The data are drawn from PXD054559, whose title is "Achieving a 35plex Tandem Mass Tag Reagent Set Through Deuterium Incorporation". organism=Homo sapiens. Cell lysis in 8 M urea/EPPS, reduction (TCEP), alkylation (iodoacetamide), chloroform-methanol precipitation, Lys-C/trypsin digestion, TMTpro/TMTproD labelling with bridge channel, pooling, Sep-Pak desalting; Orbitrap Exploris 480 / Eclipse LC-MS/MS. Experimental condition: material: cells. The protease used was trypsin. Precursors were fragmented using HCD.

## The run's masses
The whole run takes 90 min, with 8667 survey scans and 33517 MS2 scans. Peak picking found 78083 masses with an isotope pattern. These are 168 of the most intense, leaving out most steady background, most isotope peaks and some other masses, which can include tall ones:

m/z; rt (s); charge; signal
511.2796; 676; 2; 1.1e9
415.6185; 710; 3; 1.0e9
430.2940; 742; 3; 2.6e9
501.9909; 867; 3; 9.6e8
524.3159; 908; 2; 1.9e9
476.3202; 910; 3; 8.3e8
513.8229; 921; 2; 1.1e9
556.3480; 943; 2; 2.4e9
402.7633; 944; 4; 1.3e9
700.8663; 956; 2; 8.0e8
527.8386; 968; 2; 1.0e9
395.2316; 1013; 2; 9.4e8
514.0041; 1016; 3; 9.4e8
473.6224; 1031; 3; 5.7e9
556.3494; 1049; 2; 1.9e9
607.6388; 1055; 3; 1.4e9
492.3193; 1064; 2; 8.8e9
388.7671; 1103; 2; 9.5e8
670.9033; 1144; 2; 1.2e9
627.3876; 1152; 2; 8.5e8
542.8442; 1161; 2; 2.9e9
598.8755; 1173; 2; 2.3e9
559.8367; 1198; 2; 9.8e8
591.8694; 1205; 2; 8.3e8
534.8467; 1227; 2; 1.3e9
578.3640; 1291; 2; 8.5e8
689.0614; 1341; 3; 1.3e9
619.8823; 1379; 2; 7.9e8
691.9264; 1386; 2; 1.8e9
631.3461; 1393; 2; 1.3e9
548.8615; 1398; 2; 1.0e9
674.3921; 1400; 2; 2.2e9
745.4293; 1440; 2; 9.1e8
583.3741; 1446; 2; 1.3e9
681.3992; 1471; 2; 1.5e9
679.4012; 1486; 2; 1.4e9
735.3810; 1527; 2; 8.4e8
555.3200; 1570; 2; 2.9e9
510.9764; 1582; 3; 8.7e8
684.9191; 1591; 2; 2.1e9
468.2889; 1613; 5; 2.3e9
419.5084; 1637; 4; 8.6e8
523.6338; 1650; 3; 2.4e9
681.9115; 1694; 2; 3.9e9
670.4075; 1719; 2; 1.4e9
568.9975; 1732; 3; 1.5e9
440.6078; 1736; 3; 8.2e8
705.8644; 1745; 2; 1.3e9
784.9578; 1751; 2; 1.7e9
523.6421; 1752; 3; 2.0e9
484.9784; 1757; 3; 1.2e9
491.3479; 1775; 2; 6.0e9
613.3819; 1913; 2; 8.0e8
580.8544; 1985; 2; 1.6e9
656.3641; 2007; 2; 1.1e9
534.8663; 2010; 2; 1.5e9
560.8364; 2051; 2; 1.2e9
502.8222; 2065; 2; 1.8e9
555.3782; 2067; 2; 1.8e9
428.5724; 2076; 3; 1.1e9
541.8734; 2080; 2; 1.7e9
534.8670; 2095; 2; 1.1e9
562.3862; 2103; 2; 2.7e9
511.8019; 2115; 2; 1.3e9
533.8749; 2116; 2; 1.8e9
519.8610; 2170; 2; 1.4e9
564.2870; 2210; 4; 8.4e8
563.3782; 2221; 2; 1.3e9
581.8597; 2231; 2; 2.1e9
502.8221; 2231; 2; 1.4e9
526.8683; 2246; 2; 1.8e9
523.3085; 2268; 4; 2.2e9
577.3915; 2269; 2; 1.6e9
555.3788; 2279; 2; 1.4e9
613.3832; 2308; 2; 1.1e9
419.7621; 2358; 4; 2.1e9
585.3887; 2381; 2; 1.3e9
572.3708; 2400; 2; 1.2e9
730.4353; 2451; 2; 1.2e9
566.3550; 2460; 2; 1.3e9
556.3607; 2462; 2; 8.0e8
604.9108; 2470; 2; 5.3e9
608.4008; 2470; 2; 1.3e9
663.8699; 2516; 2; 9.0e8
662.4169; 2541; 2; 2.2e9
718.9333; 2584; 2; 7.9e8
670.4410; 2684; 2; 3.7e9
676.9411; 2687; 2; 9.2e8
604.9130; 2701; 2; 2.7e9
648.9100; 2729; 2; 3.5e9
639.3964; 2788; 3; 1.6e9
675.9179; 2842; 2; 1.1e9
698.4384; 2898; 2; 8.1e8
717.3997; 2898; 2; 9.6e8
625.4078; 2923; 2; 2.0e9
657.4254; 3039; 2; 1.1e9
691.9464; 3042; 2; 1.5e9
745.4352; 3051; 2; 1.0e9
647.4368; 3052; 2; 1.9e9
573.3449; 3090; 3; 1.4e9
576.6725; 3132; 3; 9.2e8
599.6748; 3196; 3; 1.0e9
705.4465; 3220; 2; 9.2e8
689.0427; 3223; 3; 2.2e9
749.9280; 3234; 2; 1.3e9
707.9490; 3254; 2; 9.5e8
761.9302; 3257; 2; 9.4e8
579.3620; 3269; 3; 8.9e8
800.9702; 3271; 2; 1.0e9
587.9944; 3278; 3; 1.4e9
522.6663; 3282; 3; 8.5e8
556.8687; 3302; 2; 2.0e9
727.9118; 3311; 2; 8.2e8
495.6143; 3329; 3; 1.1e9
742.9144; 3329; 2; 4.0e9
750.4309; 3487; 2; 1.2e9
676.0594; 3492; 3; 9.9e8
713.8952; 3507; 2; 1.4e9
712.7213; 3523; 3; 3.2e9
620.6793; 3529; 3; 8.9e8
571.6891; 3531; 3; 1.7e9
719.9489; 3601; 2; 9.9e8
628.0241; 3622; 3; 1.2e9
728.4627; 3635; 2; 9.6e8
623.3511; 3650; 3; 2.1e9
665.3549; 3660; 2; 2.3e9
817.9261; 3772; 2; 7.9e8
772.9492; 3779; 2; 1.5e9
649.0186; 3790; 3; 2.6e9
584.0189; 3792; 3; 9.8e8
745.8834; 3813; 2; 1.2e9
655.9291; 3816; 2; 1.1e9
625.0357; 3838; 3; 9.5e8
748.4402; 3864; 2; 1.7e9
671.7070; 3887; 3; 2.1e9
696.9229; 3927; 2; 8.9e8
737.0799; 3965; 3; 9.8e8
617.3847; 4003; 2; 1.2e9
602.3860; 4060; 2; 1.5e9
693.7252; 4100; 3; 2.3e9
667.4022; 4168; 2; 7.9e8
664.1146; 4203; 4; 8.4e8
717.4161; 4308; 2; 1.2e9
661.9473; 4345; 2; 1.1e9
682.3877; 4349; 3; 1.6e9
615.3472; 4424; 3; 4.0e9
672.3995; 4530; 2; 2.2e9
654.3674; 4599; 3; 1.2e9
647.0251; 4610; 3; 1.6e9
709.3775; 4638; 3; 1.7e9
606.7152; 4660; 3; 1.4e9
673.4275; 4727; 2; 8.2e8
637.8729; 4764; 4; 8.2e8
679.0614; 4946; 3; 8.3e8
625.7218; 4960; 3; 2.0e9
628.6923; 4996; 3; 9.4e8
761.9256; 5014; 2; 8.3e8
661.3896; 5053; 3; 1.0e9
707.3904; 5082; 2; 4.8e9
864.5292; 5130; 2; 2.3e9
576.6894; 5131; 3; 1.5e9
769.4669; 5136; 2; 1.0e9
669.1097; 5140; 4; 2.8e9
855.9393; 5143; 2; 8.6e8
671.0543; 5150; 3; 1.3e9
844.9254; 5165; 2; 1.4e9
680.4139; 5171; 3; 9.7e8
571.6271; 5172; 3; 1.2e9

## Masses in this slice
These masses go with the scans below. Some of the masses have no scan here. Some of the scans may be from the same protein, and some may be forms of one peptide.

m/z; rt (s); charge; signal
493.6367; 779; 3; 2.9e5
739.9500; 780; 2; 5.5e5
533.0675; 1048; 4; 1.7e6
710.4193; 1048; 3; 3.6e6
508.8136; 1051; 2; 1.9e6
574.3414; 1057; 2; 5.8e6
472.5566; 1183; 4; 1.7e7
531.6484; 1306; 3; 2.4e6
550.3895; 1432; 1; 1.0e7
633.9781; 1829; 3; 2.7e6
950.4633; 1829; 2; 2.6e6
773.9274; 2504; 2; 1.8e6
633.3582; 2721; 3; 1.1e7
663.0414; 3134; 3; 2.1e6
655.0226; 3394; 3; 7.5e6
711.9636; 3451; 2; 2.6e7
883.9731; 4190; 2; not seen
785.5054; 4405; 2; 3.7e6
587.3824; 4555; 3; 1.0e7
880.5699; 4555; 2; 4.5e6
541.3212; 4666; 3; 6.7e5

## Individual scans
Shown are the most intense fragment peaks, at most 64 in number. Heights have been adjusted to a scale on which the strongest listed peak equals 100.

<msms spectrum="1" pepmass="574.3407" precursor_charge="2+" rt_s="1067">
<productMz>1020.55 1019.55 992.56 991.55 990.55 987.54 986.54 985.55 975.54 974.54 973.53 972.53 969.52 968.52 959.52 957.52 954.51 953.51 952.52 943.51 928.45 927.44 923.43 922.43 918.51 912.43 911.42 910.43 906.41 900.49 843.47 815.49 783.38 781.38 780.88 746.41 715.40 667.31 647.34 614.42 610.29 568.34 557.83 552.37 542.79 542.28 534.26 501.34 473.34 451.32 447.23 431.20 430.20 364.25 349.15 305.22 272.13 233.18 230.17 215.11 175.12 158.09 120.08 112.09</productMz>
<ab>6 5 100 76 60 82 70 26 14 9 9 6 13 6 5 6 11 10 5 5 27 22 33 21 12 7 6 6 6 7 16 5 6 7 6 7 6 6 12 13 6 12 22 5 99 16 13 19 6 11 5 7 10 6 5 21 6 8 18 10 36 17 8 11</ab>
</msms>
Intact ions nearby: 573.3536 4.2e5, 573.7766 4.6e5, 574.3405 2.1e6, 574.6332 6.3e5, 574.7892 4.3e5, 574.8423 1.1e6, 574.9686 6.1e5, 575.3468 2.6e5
Marked peaks: {"y1": 175.12, "y5": 447.23, "y6": 534.26, "y7": 647.34, "y8": 746.41, "b2": 501.34, "b3": 614.42, "b6": 815.49, "y1-NH3": 158.09, "y2-NH3": 215.11, "y5-NH3": 430.20, "a2": 473.34, "imm R-NH3": 112.09, "whole tag": 305.22}
Best candidate: [+304.2071]-PVLSGGTGR - very likely

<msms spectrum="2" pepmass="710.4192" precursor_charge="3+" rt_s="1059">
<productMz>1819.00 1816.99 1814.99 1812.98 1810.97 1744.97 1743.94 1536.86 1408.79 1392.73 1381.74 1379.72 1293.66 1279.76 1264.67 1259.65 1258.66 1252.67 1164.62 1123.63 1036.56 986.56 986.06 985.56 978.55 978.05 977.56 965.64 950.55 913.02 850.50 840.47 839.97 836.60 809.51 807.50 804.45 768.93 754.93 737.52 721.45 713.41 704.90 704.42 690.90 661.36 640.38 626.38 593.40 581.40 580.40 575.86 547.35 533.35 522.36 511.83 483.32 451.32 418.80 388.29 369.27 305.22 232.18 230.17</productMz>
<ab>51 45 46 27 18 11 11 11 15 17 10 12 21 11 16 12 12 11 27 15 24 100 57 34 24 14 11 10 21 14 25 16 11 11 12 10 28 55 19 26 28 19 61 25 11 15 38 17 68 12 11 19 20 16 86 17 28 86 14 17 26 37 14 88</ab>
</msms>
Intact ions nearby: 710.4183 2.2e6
Marked peaks: {"y1": 451.32, "y2": 522.36, "y3": 593.40, "y4": 721.45, "y5": 850.50, "y7": 1036.56, "y9": 1164.62, "y10": 1293.66, "y11": 1392.73, "b1": 737.52, "b1²⁺": 369.27, "b2": 836.60, "b2²⁺": 418.80, "b3": 965.64, "b3²⁺": 483.32, "b4²⁺": 511.83, "b5²⁺": 547.35, "b6²⁺": 575.86, "b7": 1279.76, "b7²⁺": 640.38, "b8": 1408.79, "b8²⁺": 704.90, "b9": 1536.86, "b9²⁺": 768.93, "b10²⁺": 804.45, "b11²⁺": 839.97, "parent-H2O³⁺": 704.42, "whole tag": 305.22}
Best candidate: [+304.2071]-K[+304.2071]VEGAGEEQAAK[+304.2071] - near certain

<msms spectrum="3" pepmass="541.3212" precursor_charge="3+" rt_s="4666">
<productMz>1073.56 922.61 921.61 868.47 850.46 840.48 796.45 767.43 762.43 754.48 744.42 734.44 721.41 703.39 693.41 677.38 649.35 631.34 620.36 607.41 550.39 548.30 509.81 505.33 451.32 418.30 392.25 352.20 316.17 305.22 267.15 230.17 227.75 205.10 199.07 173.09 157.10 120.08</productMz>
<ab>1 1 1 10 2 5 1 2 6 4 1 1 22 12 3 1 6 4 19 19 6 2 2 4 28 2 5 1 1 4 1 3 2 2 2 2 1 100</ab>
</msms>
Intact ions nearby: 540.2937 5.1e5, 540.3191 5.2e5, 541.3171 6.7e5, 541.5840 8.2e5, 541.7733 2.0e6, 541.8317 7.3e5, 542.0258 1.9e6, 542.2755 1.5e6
Marked peaks: {"y1": 451.32, "y2": 550.39, "y3": 607.41, "y4": 754.48, "b1": 392.25, "b2": 505.33, "b3": 620.36, "b4": 721.41, "b5": 868.47, "b4-H2O": 703.39, "b5-H2O": 850.46, "a4": 693.41, "a5": 840.48, "GV internal": 157.10, "FG internal": 205.10, "imm F": 120.08, "whole tag": 305.22}
Best candidate: [+304.2071]-SIDTFFGVK[+304.2071] - near certain

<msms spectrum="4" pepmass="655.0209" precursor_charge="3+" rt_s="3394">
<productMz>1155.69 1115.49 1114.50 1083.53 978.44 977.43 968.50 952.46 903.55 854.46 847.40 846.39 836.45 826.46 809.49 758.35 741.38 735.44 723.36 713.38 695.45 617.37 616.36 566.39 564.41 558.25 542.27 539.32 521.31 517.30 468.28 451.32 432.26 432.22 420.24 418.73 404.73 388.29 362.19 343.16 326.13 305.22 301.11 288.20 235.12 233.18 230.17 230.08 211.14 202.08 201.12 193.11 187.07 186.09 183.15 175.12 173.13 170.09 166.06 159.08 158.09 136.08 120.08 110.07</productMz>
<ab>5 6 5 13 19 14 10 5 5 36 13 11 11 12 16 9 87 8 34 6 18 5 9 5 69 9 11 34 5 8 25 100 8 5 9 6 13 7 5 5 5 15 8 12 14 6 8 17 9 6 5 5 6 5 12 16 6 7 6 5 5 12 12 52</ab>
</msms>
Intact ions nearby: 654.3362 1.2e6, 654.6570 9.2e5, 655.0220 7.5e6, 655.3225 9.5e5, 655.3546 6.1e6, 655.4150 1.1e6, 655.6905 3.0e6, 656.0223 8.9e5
Marked peaks: {"y1": 451.32, "y2": 564.41, "y3": 695.45, "y4": 809.49, "b1": 468.28, "b2": 539.32, "b4": 741.38, "b5": 854.46, "b6": 968.50, "b7": 1083.53, "y5-NH3²⁺": 432.26, "b2-H2O": 521.31, "b4-H2O": 723.36, "b5-H2O": 836.45, "a4": 713.38, "a5": 826.46, "AN-CO internal": 158.09, "AD-CO internal": 159.08, "SL-CO internal": 173.13, "AN internal": 186.09, "AD internal": 187.07, "SL internal": 201.12, "ND-CO internal": 202.08, "ND internal": 230.08, "NDA internal": 301.11, "LND internal": 343.16, "imm Y": 136.08, "whole tag": 305.22}
Best candidate: [+304.2071]-YADSLNDANMLK[+304.2071] - near certain

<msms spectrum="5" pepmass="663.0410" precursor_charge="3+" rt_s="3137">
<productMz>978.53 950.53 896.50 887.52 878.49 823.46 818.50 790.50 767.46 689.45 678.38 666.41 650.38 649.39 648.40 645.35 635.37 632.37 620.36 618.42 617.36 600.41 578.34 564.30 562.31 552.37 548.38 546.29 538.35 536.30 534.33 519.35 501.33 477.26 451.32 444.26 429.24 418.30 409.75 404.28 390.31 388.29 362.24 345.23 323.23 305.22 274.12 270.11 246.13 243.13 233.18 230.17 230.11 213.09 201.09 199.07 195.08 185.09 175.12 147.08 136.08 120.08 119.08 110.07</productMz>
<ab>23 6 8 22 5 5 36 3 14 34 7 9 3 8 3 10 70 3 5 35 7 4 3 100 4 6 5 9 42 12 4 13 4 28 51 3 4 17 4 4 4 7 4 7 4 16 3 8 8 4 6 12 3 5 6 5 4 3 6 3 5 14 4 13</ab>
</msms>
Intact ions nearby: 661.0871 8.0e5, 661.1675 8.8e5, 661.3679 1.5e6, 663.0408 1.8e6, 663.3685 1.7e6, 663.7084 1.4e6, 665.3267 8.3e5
Marked peaks: {"y1": 451.32, "y2": 538.35, "y3": 666.41, "y4": 767.46, "y5": 896.50, "b1": 418.30, "b2": 519.35, "b3": 618.42, "b4": 689.45, "b5": 818.50, "b6": 978.53, "y3-H2O": 648.40, "y3-NH3": 649.39, "y5-H2O": 878.49, "b2-H2O": 501.33, "b3-H2O": 600.41, "a1": 390.31, "a5": 790.50, "a6": 950.53, "whole tag": 305.22}
Best candidate: [+304.2071]-ITVAEC[+57.0215]IETQSK[+304.2071] - near certain

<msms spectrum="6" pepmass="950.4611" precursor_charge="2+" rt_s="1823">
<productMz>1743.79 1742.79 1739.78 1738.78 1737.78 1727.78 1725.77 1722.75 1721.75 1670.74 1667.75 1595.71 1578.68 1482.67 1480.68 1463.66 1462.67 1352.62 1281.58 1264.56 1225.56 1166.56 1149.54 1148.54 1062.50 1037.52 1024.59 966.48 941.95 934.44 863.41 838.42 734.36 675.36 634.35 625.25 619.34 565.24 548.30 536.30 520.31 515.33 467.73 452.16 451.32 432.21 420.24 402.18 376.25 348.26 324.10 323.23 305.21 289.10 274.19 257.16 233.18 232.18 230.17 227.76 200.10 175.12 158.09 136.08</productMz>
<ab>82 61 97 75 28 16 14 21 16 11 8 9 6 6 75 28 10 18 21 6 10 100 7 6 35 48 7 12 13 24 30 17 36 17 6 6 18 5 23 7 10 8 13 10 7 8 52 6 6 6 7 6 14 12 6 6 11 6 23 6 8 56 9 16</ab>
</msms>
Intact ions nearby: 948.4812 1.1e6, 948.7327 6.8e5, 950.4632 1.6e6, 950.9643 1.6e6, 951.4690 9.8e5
Marked peaks: {"y1": 175.12, "y2": 274.19, "y4": 515.33, "y5": 675.36, "y6": 838.42, "y7": 966.48, "y8": 1037.52, "y9": 1166.56, "y10": 1281.58, "y11": 1352.62, "y12": 1480.68, "b1": 420.24, "b2": 548.30, "b3": 619.34, "b4": 734.36, "b5": 863.41, "b6": 934.44, "b7": 1062.50, "b8": 1225.56, "y1-NH3": 158.09, "y2-NH3": 257.16, "y9-H2O": 1148.54, "y9-NH3": 1149.54, "y10-NH3": 1264.56, "y12-H2O": 1462.67, "y12-NH3": 1463.66, "a2": 520.31, "parent-NH3²⁺": 941.95, "QA internal": 200.10, "C[+57.0215]Q internal": 289.10, "YC[+57.0215] internal": 324.10, "C[+57.0215]QL internal": 402.18, "QYC[+57.0215] internal": 452.16, "YC[+57.0215]QL internal": 565.24, "imm Y": 136.08, "whole tag": 305.21}
Best candidate: [+304.2071]-DQADEAQYC[+57.0215]QLVR - near certain

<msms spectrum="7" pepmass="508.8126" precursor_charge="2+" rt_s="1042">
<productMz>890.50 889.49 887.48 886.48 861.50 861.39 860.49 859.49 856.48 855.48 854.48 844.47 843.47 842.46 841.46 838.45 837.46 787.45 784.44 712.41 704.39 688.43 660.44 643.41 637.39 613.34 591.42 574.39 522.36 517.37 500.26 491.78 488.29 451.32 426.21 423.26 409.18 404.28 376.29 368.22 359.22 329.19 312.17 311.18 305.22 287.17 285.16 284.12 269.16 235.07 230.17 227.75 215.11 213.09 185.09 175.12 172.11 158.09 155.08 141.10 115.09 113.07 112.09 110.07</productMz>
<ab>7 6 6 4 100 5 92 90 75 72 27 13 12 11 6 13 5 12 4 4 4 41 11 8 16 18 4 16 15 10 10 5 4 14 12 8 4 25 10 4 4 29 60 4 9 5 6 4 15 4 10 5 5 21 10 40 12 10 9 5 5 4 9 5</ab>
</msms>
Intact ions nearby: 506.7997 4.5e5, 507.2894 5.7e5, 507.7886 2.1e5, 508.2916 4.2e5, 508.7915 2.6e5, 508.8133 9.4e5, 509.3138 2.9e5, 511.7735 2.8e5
Marked peaks: {"y1": 175.12, "y3": 329.19, "y5": 500.26, "y6": 613.34, "b1": 404.28, "b2": 517.37, "b3": 574.39, "b4": 688.43, "y1-NH3": 158.09, "y2-NH3": 215.11, "y3-H2O": 311.18, "y3-NH3": 312.17, "y4-NH3": 426.21, "a1": 376.29, "a4": 660.44, "LGN internal": 285.16, "imm R-NH3": 112.09, "whole tag": 305.22}
Best candidate: [+304.2071]-VLGNPGR - near certain

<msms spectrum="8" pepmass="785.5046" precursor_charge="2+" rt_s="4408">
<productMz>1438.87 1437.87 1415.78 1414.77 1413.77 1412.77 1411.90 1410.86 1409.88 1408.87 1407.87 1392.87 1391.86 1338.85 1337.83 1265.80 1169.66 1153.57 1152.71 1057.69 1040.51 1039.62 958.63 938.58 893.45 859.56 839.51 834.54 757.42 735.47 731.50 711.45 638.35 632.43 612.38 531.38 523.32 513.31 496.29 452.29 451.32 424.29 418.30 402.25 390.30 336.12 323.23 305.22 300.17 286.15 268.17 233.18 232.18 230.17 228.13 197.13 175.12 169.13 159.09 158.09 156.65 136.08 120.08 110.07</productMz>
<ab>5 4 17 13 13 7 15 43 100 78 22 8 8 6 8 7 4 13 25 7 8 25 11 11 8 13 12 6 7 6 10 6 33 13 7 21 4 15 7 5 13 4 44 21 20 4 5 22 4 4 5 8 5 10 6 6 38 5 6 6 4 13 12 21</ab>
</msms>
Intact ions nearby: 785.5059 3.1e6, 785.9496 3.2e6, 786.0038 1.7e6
Marked peaks: {"y1": 175.12, "y5": 513.31, "y6": 612.38, "y7": 711.45, "y8": 839.51, "y9": 938.58, "y10": 1039.62, "y11": 1152.71, "b1": 418.30, "b2": 531.38, "b3": 632.43, "b4": 731.50, "b5": 859.56, "b6": 958.63, "b7": 1057.69, "y1-NH3": 158.09, "y3-NH3": 300.17, "y5-NH3": 496.29, "a1": 390.30, "PVA internal": 268.17, "whole tag": 305.22}
Best candidate: [+304.2071]-LITVQVVPVAAR - near certain

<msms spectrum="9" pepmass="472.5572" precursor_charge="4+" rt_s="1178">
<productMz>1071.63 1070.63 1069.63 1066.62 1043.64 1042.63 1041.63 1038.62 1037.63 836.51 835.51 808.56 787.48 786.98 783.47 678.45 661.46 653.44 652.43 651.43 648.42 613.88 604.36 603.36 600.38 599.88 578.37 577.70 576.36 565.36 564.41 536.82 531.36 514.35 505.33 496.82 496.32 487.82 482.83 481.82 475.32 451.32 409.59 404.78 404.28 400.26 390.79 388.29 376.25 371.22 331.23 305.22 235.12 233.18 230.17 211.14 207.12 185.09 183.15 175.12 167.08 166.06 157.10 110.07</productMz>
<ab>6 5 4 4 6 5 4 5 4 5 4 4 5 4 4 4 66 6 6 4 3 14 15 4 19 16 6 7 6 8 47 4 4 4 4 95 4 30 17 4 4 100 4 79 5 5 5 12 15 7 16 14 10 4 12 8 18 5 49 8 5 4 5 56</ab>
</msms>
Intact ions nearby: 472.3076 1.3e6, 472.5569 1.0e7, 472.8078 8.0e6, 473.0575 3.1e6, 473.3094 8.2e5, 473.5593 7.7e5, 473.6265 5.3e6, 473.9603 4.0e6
Marked peaks: {"y1": 451.32, "y2": 564.41, "y3": 661.46, "y3²⁺": 331.23, "b1": 376.25, "b2": 808.56, "b2²⁺": 404.78, "b4²⁺": 496.82, "b6²⁺": 613.88, "b6³⁺": 409.59, "b4-H2O²⁺": 487.82, "PS-CO internal": 157.10, "PS-H2O internal": 167.08, "PI-CO internal": 183.15, "PS internal": 185.09, "PH-CO internal": 207.12, "PI internal": 211.14, "PH internal": 235.12, "imm H": 110.07, "whole tag": 305.22}
Best candidate: [+304.2071]-AK[+304.2071]PSPHPIK[+304.2071] - near certain

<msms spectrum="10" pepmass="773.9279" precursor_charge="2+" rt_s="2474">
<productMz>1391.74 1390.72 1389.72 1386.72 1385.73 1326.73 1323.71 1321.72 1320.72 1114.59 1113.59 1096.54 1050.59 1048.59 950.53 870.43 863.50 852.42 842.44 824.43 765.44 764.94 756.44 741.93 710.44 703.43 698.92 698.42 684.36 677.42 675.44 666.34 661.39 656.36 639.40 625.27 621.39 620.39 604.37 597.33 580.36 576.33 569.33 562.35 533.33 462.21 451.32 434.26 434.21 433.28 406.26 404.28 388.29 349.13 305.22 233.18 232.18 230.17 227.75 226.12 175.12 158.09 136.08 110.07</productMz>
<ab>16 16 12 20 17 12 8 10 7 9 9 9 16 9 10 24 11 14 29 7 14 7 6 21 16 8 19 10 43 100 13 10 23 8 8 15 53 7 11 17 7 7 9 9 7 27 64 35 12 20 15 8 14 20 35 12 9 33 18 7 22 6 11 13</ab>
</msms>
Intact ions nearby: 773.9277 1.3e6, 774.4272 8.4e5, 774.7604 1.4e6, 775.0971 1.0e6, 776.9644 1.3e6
Marked peaks: {"y1": 451.32, "y2": 580.36, "y3": 677.42, "y4": 863.50, "y5": 950.53, "y6": 1113.59, "b1": 434.26, "b2": 597.33, "b3": 684.36, "b4": 870.43, "b6": 1096.54, "y2-H2O": 562.35, "b3-H2O": 666.34, "b4-H2O": 852.42, "a1": 406.26, "a2": 569.33, "a3": 656.36, "a4": 842.44, "imm Y": 136.08, "whole tag": 305.22, "y6 13C": 1114.59}
Best candidate: [+304.2071]-EYSWPEK[+304.2071] - near certain

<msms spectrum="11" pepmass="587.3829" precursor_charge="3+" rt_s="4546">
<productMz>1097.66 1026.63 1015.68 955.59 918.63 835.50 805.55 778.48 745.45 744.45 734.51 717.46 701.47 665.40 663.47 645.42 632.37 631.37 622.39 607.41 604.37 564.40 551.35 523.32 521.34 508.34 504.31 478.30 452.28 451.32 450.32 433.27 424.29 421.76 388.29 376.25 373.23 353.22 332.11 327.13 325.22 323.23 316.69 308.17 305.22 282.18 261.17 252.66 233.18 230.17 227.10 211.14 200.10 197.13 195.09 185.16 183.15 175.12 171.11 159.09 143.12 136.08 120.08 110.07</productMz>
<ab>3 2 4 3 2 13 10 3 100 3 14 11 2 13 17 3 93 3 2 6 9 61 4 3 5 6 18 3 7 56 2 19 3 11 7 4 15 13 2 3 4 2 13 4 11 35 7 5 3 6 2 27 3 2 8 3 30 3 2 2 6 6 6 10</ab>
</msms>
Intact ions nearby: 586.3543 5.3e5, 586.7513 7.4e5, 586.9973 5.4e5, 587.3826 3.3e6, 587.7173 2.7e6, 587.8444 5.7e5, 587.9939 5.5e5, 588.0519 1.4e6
Marked peaks: {"y1": 451.32, "y2": 564.40, "y3": 663.47, "y4": 734.51, "y5": 805.55, "y6": 918.63, "y7": 1015.68, "y7²⁺": 508.34, "b1": 433.27, "b2": 504.31, "b3": 632.37, "b4": 745.45, "b6": 955.59, "b7": 1026.63, "b8": 1097.66, "a3": 604.37, "a4": 717.46, "AV-CO internal": 143.12, "AV internal": 171.11, "IP-CO internal": 183.15, "AQ internal": 200.10, "IP internal": 211.14, "PLA internal": 282.18, "PLAA internal": 353.22, "QIPL internal": 452.28, "whole tag": 305.22}
Best candidate: [+304.2071]-QAQIPLAAVIK[+304.2071] - very likely

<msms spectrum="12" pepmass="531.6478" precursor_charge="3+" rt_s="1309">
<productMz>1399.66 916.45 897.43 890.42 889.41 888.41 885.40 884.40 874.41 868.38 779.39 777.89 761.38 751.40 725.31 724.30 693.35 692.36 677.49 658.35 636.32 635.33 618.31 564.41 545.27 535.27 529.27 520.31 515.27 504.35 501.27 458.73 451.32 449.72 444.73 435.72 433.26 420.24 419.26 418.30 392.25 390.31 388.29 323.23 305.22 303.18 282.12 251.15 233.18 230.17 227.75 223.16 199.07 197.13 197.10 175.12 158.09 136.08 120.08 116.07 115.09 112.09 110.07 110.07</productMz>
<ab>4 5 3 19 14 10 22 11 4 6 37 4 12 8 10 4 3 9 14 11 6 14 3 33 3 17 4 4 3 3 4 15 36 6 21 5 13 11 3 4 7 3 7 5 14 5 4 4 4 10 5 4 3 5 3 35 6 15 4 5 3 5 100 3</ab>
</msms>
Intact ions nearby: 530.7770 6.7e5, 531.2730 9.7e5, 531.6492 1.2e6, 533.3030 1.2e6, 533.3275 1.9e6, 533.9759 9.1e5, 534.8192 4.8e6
Marked peaks: {"y1": 451.32, "y2": 564.41, "y3": 677.49, "b1": 392.25, "b2": 520.31, "b3": 635.33, "b4": 692.36, "b5": 779.39, "b6": 916.45, "b6²⁺": 458.73, "b7²⁺": 515.27, "b3-NH3": 618.31, "b5-H2O": 761.38, "b6-H2O²⁺": 449.72, "HL-CO internal": 223.16, "HL internal": 251.15, "GSH internal": 282.12, "imm H": 110.07, "whole tag": 305.22}
Best candidate: [+304.2071]-SQDGSHLLK[+304.2071] - near certain

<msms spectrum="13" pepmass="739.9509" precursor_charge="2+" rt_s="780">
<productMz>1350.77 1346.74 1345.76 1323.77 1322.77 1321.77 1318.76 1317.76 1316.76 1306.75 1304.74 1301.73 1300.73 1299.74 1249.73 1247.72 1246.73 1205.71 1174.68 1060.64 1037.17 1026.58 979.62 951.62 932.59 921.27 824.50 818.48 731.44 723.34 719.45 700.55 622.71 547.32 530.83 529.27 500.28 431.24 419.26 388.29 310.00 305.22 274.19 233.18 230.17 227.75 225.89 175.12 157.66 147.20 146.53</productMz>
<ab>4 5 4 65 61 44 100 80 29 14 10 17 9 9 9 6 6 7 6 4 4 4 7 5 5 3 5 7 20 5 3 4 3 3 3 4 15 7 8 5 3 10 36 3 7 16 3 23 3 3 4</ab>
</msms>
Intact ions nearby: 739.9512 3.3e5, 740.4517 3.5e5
Marked peaks: {"y1": 175.12, "y2": 274.19, "y4": 500.28, "y5": 932.59, "y6": 1060.64, "b1": 419.26, "b2": 547.32, "b3": 979.62, "b5": 1205.71, "a3": 951.62, "parent-NH3²⁺": 731.44, "whole tag": 305.22}
Best candidate: [+304.2071]-NQK[+304.2071]PEVR - near certain

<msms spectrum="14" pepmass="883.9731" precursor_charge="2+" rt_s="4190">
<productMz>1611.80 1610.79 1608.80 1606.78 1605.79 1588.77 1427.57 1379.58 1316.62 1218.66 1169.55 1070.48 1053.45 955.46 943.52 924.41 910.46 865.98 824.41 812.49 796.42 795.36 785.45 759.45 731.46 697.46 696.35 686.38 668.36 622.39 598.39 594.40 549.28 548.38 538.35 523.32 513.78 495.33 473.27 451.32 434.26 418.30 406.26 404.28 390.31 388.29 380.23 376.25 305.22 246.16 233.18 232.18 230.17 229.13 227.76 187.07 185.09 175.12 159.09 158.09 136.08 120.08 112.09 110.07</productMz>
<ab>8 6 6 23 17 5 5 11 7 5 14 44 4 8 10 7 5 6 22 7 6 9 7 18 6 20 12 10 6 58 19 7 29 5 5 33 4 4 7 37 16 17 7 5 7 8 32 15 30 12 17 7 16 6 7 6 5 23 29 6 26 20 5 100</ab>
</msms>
Marked peaks: {"y1": 451.32, "y2": 598.39, "y3": 697.46, "y4": 812.49, "y5": 943.52, "y7": 1218.66, "b1": 434.26, "b2": 549.28, "b3": 696.35, "b4": 824.41, "b5": 955.46, "b6": 1070.48, "b7": 1169.55, "b8": 1316.62, "b6-NH3": 1053.45, "a1": 406.26, "a3": 668.36, "a4": 796.42, "imm F": 120.08, "whole tag": 305.22}
Best candidate: [+304.2071]-EDFQMDVFK[+304.2071] - near certain

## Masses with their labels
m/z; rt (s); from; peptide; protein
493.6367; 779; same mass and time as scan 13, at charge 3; [+304.2071]-NQK[+304.2071]PEVR; RPL24
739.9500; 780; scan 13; [+304.2071]-NQK[+304.2071]PEVR; RPL24
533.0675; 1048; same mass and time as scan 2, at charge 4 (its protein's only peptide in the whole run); [+304.2071]-K[+304.2071]VEGAGEEQAAK[+304.2071]; NEFL (rests on one peptide)
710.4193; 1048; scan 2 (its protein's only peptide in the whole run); [+304.2071]-K[+304.2071]VEGAGEEQAAK[+304.2071]; NEFL (rests on one peptide)
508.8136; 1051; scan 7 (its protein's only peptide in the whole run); [+304.2071]-VLGNPGR; USP37 (rests on one peptide)
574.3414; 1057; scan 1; [+304.2071]-PVLSGGTGR; ZMYND8
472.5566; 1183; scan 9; [+304.2071]-AK[+304.2071]PSPHPIK[+304.2071]; ZMYND8
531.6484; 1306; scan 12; [+304.2071]-SQDGSHLLK[+304.2071]; BCKDK
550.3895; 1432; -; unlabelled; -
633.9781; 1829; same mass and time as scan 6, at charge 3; [+304.2071]-DQADEAQYC[+57.0215]QLVR; BCKDK
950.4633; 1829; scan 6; [+304.2071]-DQADEAQYC[+57.0215]QLVR; BCKDK
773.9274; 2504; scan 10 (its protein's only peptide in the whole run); [+304.2071]-EYSWPEK[+304.2071]; SUFU (rests on one peptide)
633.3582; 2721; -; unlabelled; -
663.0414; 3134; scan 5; [+304.2071]-ITVAEC[+57.0215]IETQSK[+304.2071]; ZMYND8
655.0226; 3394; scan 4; [+304.2071]-YADSLNDANMLK[+304.2071]; MYO5C
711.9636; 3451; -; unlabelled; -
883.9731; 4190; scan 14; [+304.2071]-EDFQMDVFK[+304.2071]; MYO5C
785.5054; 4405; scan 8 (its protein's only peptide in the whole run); [+304.2071]-LITVQVVPVAAR; IRF5 (rests on one peptide)
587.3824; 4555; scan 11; [+304.2071]-QAQIPLAAVIK[+304.2071]; -
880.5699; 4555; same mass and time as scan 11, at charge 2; [+304.2071]-QAQIPLAAVIK[+304.2071]; -
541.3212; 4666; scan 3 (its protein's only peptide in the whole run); [+304.2071]-SIDTFFGVK[+304.2071]; RNASEH2B (rests on one peptide)

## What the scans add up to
- Scans 1, 5 and 9: 3 peptides of MYND-type zinc finger-containing chromatin reader ZMYND8 (ZMYND8, Q9ULU4). These scans cover residues 133-144, 414-422 and 679-687 of its 1186 residues.
- Scans 4 and 14: 2 peptides of Unconventional myosin-Vc (MYO5C, Q9NQX4). These scans cover residues 317-325 and 1406-1417 of its 1742 residues.
- Scans 6 and 12: 2 peptides of Branched-chain alpha-ketoacid dehydrogenase kinase (BCKDK, O14874). These scans cover residues 81-89 and 144-156 of its 412 residues.